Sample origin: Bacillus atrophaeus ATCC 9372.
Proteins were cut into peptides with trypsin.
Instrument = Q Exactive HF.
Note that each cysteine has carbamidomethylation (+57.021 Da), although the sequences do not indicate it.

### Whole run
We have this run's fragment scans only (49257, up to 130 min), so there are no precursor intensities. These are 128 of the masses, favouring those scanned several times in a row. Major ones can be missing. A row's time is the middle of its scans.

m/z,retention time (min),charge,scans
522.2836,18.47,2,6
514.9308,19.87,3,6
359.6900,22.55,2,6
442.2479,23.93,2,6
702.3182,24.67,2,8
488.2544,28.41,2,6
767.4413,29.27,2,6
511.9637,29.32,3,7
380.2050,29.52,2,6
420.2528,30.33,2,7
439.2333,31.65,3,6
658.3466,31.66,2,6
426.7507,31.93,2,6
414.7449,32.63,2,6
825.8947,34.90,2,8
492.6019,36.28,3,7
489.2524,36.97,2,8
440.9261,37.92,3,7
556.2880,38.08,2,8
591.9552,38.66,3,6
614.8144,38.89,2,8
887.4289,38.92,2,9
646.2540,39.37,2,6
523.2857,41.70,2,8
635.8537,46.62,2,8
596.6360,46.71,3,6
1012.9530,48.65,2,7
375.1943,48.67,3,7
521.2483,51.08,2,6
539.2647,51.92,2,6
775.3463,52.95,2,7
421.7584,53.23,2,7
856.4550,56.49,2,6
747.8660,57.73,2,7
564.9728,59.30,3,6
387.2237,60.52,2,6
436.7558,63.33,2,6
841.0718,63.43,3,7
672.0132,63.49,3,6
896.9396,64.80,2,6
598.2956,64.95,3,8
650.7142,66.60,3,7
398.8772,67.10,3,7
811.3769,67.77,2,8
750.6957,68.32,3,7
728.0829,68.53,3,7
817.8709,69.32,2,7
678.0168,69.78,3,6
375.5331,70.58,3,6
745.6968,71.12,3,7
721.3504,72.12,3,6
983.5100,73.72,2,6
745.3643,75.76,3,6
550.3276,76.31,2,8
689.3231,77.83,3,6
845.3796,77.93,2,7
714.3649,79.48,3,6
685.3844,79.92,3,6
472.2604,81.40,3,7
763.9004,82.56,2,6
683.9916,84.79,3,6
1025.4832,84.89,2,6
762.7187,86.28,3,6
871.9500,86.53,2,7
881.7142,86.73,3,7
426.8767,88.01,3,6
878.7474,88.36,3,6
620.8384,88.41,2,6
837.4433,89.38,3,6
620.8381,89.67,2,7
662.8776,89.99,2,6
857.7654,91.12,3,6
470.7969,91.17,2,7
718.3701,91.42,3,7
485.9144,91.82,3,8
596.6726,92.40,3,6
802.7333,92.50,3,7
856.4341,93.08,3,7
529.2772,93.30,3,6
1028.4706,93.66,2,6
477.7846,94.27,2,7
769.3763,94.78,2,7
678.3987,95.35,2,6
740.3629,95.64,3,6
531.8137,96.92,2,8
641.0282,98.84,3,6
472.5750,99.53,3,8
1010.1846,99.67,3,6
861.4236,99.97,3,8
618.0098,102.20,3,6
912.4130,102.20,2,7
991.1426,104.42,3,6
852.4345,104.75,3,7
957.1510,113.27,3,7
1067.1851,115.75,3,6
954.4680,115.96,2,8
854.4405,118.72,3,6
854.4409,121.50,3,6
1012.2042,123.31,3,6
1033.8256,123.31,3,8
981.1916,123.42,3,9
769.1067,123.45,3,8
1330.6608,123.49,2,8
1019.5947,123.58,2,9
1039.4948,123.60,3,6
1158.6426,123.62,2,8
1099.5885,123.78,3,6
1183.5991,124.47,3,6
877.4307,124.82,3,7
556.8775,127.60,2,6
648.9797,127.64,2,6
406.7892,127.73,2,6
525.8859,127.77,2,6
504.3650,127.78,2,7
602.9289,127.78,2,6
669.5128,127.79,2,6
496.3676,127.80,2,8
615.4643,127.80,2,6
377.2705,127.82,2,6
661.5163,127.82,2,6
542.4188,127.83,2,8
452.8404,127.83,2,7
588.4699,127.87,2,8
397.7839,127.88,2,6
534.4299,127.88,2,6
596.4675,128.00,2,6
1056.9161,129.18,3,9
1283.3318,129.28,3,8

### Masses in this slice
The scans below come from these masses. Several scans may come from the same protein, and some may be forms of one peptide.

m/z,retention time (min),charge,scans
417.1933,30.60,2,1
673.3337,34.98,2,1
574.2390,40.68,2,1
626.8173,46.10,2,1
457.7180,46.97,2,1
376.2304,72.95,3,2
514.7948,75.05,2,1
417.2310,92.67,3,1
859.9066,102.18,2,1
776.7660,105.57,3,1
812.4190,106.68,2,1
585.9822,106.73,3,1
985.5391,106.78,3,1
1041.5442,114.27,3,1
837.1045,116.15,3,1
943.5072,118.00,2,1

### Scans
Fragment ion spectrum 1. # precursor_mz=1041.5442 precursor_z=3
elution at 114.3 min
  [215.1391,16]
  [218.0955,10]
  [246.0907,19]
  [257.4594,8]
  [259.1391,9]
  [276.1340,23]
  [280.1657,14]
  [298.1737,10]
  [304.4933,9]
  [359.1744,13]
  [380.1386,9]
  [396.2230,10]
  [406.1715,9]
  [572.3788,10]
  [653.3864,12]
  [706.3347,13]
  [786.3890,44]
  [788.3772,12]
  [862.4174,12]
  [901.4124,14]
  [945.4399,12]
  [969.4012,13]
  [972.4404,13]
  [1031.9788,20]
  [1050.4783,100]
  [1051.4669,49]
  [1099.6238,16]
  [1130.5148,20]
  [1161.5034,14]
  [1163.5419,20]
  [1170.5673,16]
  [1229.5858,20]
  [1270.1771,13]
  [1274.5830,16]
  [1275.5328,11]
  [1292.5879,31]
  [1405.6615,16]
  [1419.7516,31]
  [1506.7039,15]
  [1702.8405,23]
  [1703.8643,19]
Proposed sequence: KTITFIGANQMTLPVTLELPEEEYEVR via the M+1 peak
Match confidence: weak, 60%
Competing matches: none in contention
Source protein: Na+/H+ antiporter (BATR1942_03465, A0ABN3ZA87), if the peptide is right
Ions assigned:
1050.4783	y(8)
1419.7516	b(13)
1292.5879	y(10)
1702.8405	y(14)
1163.5419	y(9)
1274.5830	y(10)-H2O
1405.6615	y(11)
1506.7039	y(12)
298.1737	int(PVT)

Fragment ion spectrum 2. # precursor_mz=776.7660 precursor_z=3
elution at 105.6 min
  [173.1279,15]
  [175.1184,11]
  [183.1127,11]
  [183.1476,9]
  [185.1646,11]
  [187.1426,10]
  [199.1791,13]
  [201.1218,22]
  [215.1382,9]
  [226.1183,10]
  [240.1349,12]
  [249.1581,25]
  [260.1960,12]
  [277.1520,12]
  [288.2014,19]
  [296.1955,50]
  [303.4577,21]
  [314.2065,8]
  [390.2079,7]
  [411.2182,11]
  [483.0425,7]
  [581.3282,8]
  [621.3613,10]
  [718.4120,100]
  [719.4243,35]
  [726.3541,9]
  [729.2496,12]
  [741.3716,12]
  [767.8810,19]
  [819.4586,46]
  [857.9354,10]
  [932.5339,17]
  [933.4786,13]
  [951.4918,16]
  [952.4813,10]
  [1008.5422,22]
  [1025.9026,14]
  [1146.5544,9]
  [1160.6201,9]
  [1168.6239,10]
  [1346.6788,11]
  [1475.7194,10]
Proposed sequence: VTIIGIQKEEGPMLTPPLTYK
Match confidence: very strong, 99%
Competing matches: none in contention
Source protein: YugO (BATR1942_13505, A0ABM5M0N5)
Ions assigned:
718.4120	y(6)
296.1955	b(3)-H2O
819.4586	y(7)
201.1218	b(2)
932.5339	y(8)
951.4918	y(17)^2
173.1279	a(2)
411.2182	y(3)
183.1127	b(2)-H2O
1346.6788	y(12)
857.9354	y(15)-NH3^2
187.1426	int(TI-CO)
621.3613	y(5)
1475.7194	y(13)
1168.6239	b(11)
1160.6201	y(10)
215.1382	int(TI)
314.2065	b(3)

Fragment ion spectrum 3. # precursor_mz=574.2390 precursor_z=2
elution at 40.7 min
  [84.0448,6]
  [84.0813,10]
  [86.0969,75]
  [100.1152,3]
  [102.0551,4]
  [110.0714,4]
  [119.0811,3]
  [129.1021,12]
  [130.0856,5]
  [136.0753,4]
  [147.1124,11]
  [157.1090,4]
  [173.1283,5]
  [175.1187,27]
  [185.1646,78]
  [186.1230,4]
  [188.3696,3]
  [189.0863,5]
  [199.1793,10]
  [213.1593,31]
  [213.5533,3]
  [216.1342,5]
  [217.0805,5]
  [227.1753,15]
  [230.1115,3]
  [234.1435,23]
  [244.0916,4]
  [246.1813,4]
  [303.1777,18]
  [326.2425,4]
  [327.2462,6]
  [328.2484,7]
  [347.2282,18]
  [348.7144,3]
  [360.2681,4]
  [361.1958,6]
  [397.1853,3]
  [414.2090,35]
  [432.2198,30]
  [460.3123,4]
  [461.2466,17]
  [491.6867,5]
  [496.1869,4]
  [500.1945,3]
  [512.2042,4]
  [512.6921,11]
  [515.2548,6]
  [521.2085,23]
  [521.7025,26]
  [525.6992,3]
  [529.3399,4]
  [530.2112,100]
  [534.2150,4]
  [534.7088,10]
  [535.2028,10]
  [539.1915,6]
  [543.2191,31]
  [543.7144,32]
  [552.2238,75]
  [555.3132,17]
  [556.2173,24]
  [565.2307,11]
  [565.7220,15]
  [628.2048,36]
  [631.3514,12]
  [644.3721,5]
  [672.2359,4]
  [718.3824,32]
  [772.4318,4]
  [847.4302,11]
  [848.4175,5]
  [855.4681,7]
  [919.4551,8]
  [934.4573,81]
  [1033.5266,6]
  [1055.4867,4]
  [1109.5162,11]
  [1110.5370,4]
Proposed sequence: unassigned
Several fragments fit a peptide of similar m/z: IVSESGIGAGTR, 2+, precursor 573.81. Ions: y(1) 175.1187, b(2) 213.1593, y(5) 461.2466, y(7) 631.3514, y(8) 718.3824, y(9) 847.4302, y(10) 934.4573, y(11) 1033.5266

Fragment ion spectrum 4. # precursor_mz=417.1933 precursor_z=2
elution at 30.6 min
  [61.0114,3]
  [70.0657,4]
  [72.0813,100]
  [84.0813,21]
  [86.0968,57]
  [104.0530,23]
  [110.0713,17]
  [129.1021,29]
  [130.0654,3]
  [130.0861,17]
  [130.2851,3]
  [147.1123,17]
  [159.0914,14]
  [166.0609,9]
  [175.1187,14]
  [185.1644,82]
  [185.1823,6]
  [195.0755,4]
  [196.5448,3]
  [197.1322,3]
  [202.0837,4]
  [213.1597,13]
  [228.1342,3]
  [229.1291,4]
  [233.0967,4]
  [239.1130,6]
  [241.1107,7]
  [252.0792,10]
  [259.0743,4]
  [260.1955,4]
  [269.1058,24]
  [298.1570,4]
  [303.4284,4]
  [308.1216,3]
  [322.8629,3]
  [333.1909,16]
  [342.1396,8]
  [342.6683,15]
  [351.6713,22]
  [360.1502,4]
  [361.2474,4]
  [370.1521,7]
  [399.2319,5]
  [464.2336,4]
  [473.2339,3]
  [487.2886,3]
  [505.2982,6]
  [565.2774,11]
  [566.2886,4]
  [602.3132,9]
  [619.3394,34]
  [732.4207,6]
Proposed sequence: no peptide assigned

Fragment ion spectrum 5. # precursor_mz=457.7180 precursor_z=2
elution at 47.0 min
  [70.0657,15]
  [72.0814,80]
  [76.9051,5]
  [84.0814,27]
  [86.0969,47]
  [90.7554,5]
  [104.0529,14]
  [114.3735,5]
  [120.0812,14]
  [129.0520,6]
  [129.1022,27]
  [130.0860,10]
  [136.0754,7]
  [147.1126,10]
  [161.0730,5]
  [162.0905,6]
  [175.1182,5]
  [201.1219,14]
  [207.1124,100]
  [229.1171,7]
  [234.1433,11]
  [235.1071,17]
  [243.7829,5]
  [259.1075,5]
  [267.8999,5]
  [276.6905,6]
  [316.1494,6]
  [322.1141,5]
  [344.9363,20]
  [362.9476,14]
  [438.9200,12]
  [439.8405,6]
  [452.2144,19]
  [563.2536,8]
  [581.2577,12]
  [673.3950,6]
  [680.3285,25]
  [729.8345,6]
Proposed sequence: SFVESMSK
Match confidence: very strong, 99%
Competing matches: none in contention
Source protein: Na+/H+ antiporter (BATR1942_03465, A0ABN3ZA87)
Ions assigned:
207.1124	a(2)
72.0814	imm. V
84.0814	imm. K-NH3
129.1022	y(1)-H2O
680.3285	y(6)
452.2144	y(4)
235.1071	b(2)
104.0529	imm. M
120.0812	imm. F
201.1219	int(VE-CO)
581.2577	y(5)
234.1433	y(2)
130.0860	y(1)-NH3
147.1126	y(1)
563.2536	y(5)-H2O
229.1171	int(VE)
316.1494	int(VES)

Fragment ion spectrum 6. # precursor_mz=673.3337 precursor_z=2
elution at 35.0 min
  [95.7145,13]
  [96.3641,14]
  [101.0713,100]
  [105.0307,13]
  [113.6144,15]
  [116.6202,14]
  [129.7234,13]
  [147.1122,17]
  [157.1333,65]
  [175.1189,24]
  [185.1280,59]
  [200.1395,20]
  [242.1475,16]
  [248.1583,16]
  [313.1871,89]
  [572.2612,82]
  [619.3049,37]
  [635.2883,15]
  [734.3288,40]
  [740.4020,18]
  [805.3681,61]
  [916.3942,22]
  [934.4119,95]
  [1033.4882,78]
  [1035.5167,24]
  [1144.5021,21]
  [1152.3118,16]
Proposed sequence: ALQVEADNEQTK
Match confidence: very strong, 99%
Competing matches: none in contention
Source protein: Protein GrpE (grpE, A0ABM5LZ98)
Ions assigned:
101.0713	imm. Q
934.4119	y(8)
313.1871	b(3)
572.2612	y(10)-H2O^2
1033.4882	y(9)
157.1333	a(2)
805.3681	y(7)
185.1280	b(2)
734.3288	y(6)
619.3049	y(5)
916.3942	y(8)-H2O
1144.5021	y(10)-NH3
147.1122	y(1)
248.1583	y(2)
242.1475	int(LQ)

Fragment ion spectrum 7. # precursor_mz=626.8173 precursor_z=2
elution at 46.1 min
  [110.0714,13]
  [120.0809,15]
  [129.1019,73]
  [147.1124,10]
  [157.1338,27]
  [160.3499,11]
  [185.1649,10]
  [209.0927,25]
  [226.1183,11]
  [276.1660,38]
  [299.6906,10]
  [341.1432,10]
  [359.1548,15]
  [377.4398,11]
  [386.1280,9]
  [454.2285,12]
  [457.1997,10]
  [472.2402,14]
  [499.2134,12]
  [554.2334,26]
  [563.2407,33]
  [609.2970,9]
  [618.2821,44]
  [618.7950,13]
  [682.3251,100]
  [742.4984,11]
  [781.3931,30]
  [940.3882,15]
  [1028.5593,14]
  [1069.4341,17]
Proposed sequence: GVDSIVPHGDTR
Match confidence: strong, 90%
Competing matches: none in contention
Source protein: Na+/H+ antiporter (BATR1942_03465, A0ABN3ZA87)
Ions assigned:
682.3251	y(6)
129.1019	a(2)
276.1660	y(2)
781.3931	y(7)
359.1548	b(4)
472.2402	b(5)
110.0714	imm. H
454.2285	b(5)-H2O
341.1432	b(4)-H2O

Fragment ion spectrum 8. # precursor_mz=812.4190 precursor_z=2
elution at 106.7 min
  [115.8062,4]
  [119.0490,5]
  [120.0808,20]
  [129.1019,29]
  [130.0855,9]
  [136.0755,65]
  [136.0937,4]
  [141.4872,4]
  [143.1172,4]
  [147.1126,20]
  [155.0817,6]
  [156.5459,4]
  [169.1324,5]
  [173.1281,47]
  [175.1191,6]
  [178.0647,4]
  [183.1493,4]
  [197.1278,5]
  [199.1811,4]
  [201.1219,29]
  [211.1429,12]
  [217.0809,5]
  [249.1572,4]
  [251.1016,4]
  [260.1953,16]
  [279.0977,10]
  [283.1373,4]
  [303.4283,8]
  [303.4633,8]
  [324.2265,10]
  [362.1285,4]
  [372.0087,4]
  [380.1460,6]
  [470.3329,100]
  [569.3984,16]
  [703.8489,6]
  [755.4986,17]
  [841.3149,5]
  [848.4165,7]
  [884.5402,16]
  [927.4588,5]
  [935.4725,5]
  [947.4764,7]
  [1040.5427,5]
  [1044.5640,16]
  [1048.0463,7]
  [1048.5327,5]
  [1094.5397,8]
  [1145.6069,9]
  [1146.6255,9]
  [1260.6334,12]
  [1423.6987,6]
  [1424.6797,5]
Proposed sequence: SLYDTCESVVPLIK
Match confidence: very strong, 99%
Competing matches: none in contention
Source protein: Cyclic-di-AMP phosphodiesterase (BATR1942_18350, A0ABM5M329)
Ions assigned:
470.3329	y(4)
136.0755	imm. Y
173.1281	a(2)
129.1019	y(1)-H2O
201.1219	b(2)
147.1126	y(1)
755.4986	y(7)
1044.5640	y(9)
884.5402	y(8)
260.1953	y(2)
569.3984	y(5)
211.1429	int(PL)
1260.6334	y(11)
324.2265	int(PLI)
279.0977	int(YD)
1145.6069	y(10)
130.0855	y(1)-NH3
703.8489	y(12)-NH3^2
1423.6987	y(12)
217.0809	int(DT)
197.1278	int(VP)
169.1324	int(VP-CO)
251.1016	int(YD-CO)
183.1493	int(PL-CO)

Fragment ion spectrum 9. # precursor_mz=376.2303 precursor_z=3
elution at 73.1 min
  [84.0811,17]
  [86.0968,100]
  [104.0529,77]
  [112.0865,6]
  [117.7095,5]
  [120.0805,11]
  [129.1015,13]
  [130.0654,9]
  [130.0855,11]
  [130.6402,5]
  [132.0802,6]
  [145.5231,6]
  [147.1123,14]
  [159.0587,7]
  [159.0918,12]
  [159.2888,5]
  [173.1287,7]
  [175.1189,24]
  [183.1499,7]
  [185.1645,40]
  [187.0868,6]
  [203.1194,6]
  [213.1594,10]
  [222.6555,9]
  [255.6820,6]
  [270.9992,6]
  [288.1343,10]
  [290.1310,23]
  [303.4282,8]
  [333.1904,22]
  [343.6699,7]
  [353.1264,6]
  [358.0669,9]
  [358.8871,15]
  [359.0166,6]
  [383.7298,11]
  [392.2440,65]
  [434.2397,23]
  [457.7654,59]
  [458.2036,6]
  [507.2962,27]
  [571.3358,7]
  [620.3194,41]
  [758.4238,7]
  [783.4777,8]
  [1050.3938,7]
Proposed sequence: IVMPIELRR
Match confidence: very strong, 99%
Competing matches: none in contention
Source protein: a variant or close relative of Transition state transcriptional regulatory protein AbrB (BATR1942_18795, A0ABM5M3F2)
Ions assigned:
86.0968	imm. L/I
104.0529	imm. M
392.2440	y(6)^2
457.7654	y(7)^2
185.1645	a(2)
507.2962	y(8)^2
175.1189	y(1)
383.7298	y(6)-NH3^2
213.1594	b(2)
222.6555	y(3)^2
783.4777	y(6)
112.0865	imm. R-NH3

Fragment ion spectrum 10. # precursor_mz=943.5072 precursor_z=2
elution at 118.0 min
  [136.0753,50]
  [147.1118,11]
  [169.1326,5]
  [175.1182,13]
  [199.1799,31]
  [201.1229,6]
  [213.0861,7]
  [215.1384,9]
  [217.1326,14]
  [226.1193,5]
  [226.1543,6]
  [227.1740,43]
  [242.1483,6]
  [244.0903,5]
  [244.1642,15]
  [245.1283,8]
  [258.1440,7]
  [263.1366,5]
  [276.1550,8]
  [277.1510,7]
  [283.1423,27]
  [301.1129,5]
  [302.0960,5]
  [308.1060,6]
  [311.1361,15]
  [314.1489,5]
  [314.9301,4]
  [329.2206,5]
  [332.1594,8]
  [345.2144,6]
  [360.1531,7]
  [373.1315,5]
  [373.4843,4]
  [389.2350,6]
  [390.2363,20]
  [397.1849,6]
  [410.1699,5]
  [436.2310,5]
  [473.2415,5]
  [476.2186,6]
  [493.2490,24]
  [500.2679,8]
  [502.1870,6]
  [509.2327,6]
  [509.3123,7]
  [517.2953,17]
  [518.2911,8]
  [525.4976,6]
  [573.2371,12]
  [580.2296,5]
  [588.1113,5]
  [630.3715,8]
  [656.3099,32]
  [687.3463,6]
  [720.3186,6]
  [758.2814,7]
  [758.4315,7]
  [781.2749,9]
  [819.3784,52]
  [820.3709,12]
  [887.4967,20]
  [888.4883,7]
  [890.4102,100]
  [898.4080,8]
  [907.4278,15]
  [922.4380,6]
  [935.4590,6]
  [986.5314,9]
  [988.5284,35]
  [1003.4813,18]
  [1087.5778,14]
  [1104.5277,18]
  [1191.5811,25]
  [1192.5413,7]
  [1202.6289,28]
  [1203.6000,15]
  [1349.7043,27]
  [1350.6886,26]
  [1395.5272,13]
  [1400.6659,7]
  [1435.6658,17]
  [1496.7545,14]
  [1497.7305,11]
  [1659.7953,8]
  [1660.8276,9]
Proposed sequence: LLYFFDVTEQIQIEK
Match confidence: strong, 90%
Competing matches: none in contention
Source protein: Cyclic-di-AMP phosphodiesterase (BATR1942_18350, A0ABM5M329)
Ions assigned:
136.0753	imm. Y
227.1740	b(2)
988.5284	y(8)
199.1799	a(2)
1202.6289	y(10)
1349.7043	y(11)
887.4967	y(7)
390.2363	b(3)
517.2953	y(4)
1496.7545	y(12)
1087.5778	y(9)
147.1118	y(1)
1497.7305	b(12)
1659.7953	y(13)
630.3715	y(5)
276.1550	y(2)
500.2679	y(4)-NH3
258.1440	y(2)-H2O
758.4315	y(6)
509.2327	int(FFDV)
389.2350	y(3)
410.1699	int(FFD)
Probable second peptide in the scan: NGENSICFTAGEDPFSTIAYYGFNR, 3+, precursor 944.08. Ions: y(1) 175.1182, b(3) 301.1129, y(3) 436.2310, y(4) 493.2490, b(5) 502.1870, y(5) 656.3099, y(6) 819.3784, y(7) 890.4102

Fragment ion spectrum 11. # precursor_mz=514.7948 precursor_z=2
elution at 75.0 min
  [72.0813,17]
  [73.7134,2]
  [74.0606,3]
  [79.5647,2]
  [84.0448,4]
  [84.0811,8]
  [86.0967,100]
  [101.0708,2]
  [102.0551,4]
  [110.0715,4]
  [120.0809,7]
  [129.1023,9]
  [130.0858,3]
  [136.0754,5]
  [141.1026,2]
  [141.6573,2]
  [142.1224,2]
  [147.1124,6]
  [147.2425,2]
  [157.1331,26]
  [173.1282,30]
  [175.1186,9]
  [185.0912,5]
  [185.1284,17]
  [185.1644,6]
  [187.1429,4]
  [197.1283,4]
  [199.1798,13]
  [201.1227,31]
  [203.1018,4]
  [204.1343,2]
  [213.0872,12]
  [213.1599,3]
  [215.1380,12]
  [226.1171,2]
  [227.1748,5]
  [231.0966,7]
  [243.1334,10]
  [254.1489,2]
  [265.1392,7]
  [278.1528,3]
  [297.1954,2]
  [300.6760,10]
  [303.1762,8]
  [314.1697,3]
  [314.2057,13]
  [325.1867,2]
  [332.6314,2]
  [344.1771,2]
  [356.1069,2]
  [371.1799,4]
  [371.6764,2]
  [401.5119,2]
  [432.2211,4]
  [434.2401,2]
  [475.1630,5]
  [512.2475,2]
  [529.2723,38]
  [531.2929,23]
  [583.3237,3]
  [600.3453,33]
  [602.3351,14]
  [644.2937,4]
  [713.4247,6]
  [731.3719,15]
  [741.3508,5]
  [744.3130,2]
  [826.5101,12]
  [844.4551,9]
Proposed sequence: ALIEAPGVMK
Match confidence: very strong, 99%
Competing matches: none in contention
Source protein: Na+/H+ antiporter (BATR1942_03465, A0ABN3ZA87)
Ions assigned:
86.0967	imm. L/I
157.1331	a(2)
531.2929	y(5)
72.0813	imm. V
185.1284	b(2)
731.3719	y(7)
602.3351	y(6)
844.4551	y(8)
129.1023	y(1)-H2O
84.0811	imm. K-NH3
147.1124	y(1)
102.0551	imm. E
84.0448	imm. E-H2O
314.1697	int(IEA)
278.1528	y(2)
130.0858	y(1)-NH3
254.1489	int(PGV)
434.2401	y(4)
325.1867	int(APGV)
226.1171	int(APG)
Probable second peptide in the scan: VLTEEDLPDPEQR, 3+, precursor 514.25. Ions: y(1) 175.1186, b(2) 213.1599, y(2) 303.1762, b(3) 314.2057, y(3) 432.2211, y(4) 529.2723, y(5) 644.2937, y(6) 741.3508

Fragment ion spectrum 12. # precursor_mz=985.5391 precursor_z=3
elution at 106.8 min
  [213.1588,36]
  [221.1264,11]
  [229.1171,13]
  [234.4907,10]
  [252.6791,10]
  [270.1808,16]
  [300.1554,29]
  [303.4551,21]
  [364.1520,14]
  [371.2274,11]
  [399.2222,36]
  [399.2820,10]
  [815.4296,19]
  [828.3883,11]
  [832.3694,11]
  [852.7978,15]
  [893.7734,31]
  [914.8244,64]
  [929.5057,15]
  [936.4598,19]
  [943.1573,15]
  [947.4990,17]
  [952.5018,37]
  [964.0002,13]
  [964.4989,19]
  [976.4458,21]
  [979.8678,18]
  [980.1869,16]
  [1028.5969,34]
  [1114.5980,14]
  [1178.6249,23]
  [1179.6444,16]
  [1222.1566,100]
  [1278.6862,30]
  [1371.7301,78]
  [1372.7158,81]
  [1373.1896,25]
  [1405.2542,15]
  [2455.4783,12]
Proposed sequence: no reliable match

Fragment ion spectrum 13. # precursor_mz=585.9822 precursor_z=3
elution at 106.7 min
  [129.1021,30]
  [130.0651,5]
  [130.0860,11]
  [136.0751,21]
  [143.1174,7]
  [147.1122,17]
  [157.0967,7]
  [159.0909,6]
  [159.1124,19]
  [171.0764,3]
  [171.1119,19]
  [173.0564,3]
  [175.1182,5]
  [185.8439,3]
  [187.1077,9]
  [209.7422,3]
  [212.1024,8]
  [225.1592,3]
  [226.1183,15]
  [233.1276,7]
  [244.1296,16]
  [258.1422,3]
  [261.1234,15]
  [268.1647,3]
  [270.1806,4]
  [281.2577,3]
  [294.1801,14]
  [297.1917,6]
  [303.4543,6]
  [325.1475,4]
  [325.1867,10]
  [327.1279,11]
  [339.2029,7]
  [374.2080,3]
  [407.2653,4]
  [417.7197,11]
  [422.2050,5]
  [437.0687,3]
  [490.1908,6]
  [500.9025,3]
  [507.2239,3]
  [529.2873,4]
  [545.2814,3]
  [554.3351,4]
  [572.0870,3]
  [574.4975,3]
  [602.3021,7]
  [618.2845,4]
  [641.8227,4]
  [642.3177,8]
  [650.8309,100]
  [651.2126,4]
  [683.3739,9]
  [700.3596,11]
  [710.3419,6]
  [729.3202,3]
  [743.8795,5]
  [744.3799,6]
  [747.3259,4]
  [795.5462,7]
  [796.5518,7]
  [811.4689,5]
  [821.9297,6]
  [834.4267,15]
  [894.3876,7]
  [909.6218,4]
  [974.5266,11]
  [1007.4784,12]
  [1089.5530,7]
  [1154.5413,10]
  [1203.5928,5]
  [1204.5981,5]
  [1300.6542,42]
Proposed sequence: LGVSVPNDYKEFLFK
Match confidence: very strong, 99%
Competing matches: none in contention
Source protein: Knr4/Smi1-like domain-containing protein (BATR1942_08120, A0ABM5LY12)
Ions assigned:
650.8309	y(10)^2
1300.6542	y(10)
129.1021	y(1)-H2O
136.0751	imm. Y
171.1119	b(2)
159.1124	int(VS-CO)
147.1122	y(1)
244.1296	int(GVS)
226.1183	int(GVS-H2O)
294.1801	y(2)
700.3596	y(11)^2
130.0860	y(1)-NH3
327.1279	int(PND)
974.5266	y(7)
187.1077	int(VS)
683.3739	y(5)
642.3177	y(10)-NH3^2
212.1024	int(PN)
157.0967	int(GV)
1089.5530	y(8)
143.1174	a(2)
339.2029	b(4)-H2O
602.3021	y(9)^2
821.9297	y(14)^2
490.1908	int(PNDY)
744.3799	y(12)^2 13C
1204.5981	y(9) 13C
811.4689	y(6)
1203.5928	y(9)
743.8795	y(12)^2
407.2653	y(3)
641.8227	y(10)-H2O^2
554.3351	y(4)
270.1806	b(3)
747.3259	int(PNDYKE)
618.2845	int(PNDYK)
545.2814	y(8)^2
258.1422	int(KE)

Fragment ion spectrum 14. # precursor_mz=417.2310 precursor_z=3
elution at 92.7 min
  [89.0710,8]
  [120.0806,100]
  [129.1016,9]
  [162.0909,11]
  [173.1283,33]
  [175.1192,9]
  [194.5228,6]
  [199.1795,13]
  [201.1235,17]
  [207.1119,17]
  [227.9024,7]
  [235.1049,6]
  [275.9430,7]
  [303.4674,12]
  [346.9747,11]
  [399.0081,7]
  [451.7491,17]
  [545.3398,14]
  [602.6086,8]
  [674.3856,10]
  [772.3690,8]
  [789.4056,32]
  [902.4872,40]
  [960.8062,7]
Proposed sequence: FSILDEIREK
Match confidence: very strong, 99%
Competing matches: none in contention
Source protein: Cyclic-di-AMP phosphodiesterase (BATR1942_18350, A0ABM5M329)
Ions assigned:
120.0806	imm. F
902.4872	y(7)
173.1283	int(SI-CO)
789.4056	y(6)
451.7491	y(7)^2
207.1119	a(2)
201.1235	int(SI)
545.3398	y(4)
674.3856	y(5)
129.1016	y(1)-H2O
772.3690	y(6)-NH3
235.1049	b(2)

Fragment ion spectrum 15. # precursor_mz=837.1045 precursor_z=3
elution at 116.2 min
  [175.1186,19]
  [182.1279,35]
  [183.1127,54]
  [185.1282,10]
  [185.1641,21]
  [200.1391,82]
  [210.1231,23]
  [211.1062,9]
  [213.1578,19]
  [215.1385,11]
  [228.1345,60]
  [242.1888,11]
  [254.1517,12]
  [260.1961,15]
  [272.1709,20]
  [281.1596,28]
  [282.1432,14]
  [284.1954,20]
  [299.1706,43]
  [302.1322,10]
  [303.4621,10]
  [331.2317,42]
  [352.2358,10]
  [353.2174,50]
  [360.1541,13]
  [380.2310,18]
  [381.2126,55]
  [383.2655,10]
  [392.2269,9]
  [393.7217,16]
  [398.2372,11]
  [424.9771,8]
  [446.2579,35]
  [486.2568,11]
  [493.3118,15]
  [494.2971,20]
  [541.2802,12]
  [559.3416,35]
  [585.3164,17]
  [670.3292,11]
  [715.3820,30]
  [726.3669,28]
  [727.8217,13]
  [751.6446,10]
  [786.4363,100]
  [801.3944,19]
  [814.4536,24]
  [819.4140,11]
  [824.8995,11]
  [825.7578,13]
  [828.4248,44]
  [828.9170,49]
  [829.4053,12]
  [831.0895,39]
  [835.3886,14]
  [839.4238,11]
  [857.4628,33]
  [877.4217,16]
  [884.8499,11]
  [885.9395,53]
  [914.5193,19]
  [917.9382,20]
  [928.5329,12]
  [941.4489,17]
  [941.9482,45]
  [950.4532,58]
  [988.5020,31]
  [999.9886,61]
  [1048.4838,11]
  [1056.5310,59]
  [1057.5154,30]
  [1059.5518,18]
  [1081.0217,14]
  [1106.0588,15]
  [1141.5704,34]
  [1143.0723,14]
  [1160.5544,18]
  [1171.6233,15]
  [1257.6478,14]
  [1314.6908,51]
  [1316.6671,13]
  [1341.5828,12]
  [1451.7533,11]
Proposed sequence: unknown

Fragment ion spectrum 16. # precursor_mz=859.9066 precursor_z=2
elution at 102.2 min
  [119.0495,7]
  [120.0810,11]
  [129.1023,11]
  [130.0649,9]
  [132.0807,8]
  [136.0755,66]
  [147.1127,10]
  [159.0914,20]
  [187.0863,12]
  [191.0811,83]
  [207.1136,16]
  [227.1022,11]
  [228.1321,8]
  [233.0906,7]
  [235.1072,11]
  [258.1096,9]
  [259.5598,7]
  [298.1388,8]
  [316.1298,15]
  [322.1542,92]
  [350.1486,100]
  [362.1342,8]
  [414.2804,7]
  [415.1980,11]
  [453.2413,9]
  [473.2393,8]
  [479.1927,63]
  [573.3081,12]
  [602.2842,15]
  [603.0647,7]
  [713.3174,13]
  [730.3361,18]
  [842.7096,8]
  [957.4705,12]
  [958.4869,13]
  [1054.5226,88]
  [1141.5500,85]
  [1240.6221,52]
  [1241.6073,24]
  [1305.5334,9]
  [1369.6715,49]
Proposed sequence: YWEVSPNIQEYYK
Match confidence: very strong, 99%
Competing matches: none in contention
Source protein: Knr4/Smi1-like domain-containing protein (BATR1942_08120, A0ABM5LY12)
Ions assigned:
350.1486	b(2)
322.1542	a(2)
1054.5226	y(8)
1141.5500	y(9)
136.0755	imm. Y
479.1927	b(3)
1240.6221	y(10)
1369.6715	y(11)
159.0914	imm. W
730.3361	y(5)
602.2842	y(4)
316.1298	int(WE)
713.3174	y(5)-NH3
957.4705	y(7)
129.1023	y(1)-H2O
415.1980	int(WEV)
147.1127	y(1)
258.1096	int(QE)
473.2393	y(3)
228.1321	int(NI)

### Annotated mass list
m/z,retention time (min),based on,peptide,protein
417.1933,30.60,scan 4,unknown,-
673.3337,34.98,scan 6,ALQVEADNEQTK,grpE
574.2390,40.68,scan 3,unknown,-
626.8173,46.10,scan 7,GVDSIVPHGDTR,Na+/H+ antiporter (A0ABN3ZA87)
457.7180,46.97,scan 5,SFVESMSK,Na+/H+ antiporter (A0ABN3ZA87)
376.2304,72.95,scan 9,IVMPIELRR,a variant or close relative of Transition state transcriptional regulatory protein AbrB (A0ABM5M3F2)
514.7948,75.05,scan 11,ALIEAPGVMK,Na+/H+ antiporter (A0ABN3ZA87)
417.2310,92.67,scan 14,FSILDEIREK,Cyclic-di-AMP phosphodiesterase (A0ABM5M329)
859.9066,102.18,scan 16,YWEVSPNIQEYYK,Knr4/Smi1-like domain-containing protein (A0ABM5LY12)
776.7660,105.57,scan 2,VTIIGIQKEEGPMLTPPLTYK,YugO (A0ABM5M0N5)
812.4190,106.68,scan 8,SLYDTCESVVPLIK,Cyclic-di-AMP phosphodiesterase (A0ABM5M329)
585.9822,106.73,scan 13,LGVSVPNDYKEFLFK,Knr4/Smi1-like domain-containing protein (A0ABM5LY12)
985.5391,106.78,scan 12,unknown,-
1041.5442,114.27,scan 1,KTITFIGANQMTLPVTLELPEEEYEVR via the M+1 peak (uncertain),"Na+/H+ antiporter (A0ABN3ZA87), if the peptide is right"
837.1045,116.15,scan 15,unknown,-
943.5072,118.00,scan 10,LLYFFDVTEQIQIEK,Cyclic-di-AMP phosphodiesterase (A0ABM5M329)

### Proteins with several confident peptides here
- Scans 5, 7 and 11: 3 peptides of Na+/H+ antiporter (BATR1942_03465, A0ABN3ZA87). These scans cover residues 217-224, 528-537 and 578-589 of its 614 residues. Scan 1 may belong here too.
- Scans 8, 10 and 14: 3 peptides of Cyclic-di-AMP phosphodiesterase (BATR1942_18350, A0ABM5M329). These scans cover residues 116-129, 154-168 and 244-253 of its 659 residues.
- Scans 13 and 16: 2 peptides of Knr4/Smi1-like domain-containing protein (BATR1942_08120, A0ABM5LY12). These scans cover residues 57-71 and 161-173 of its 177 residues.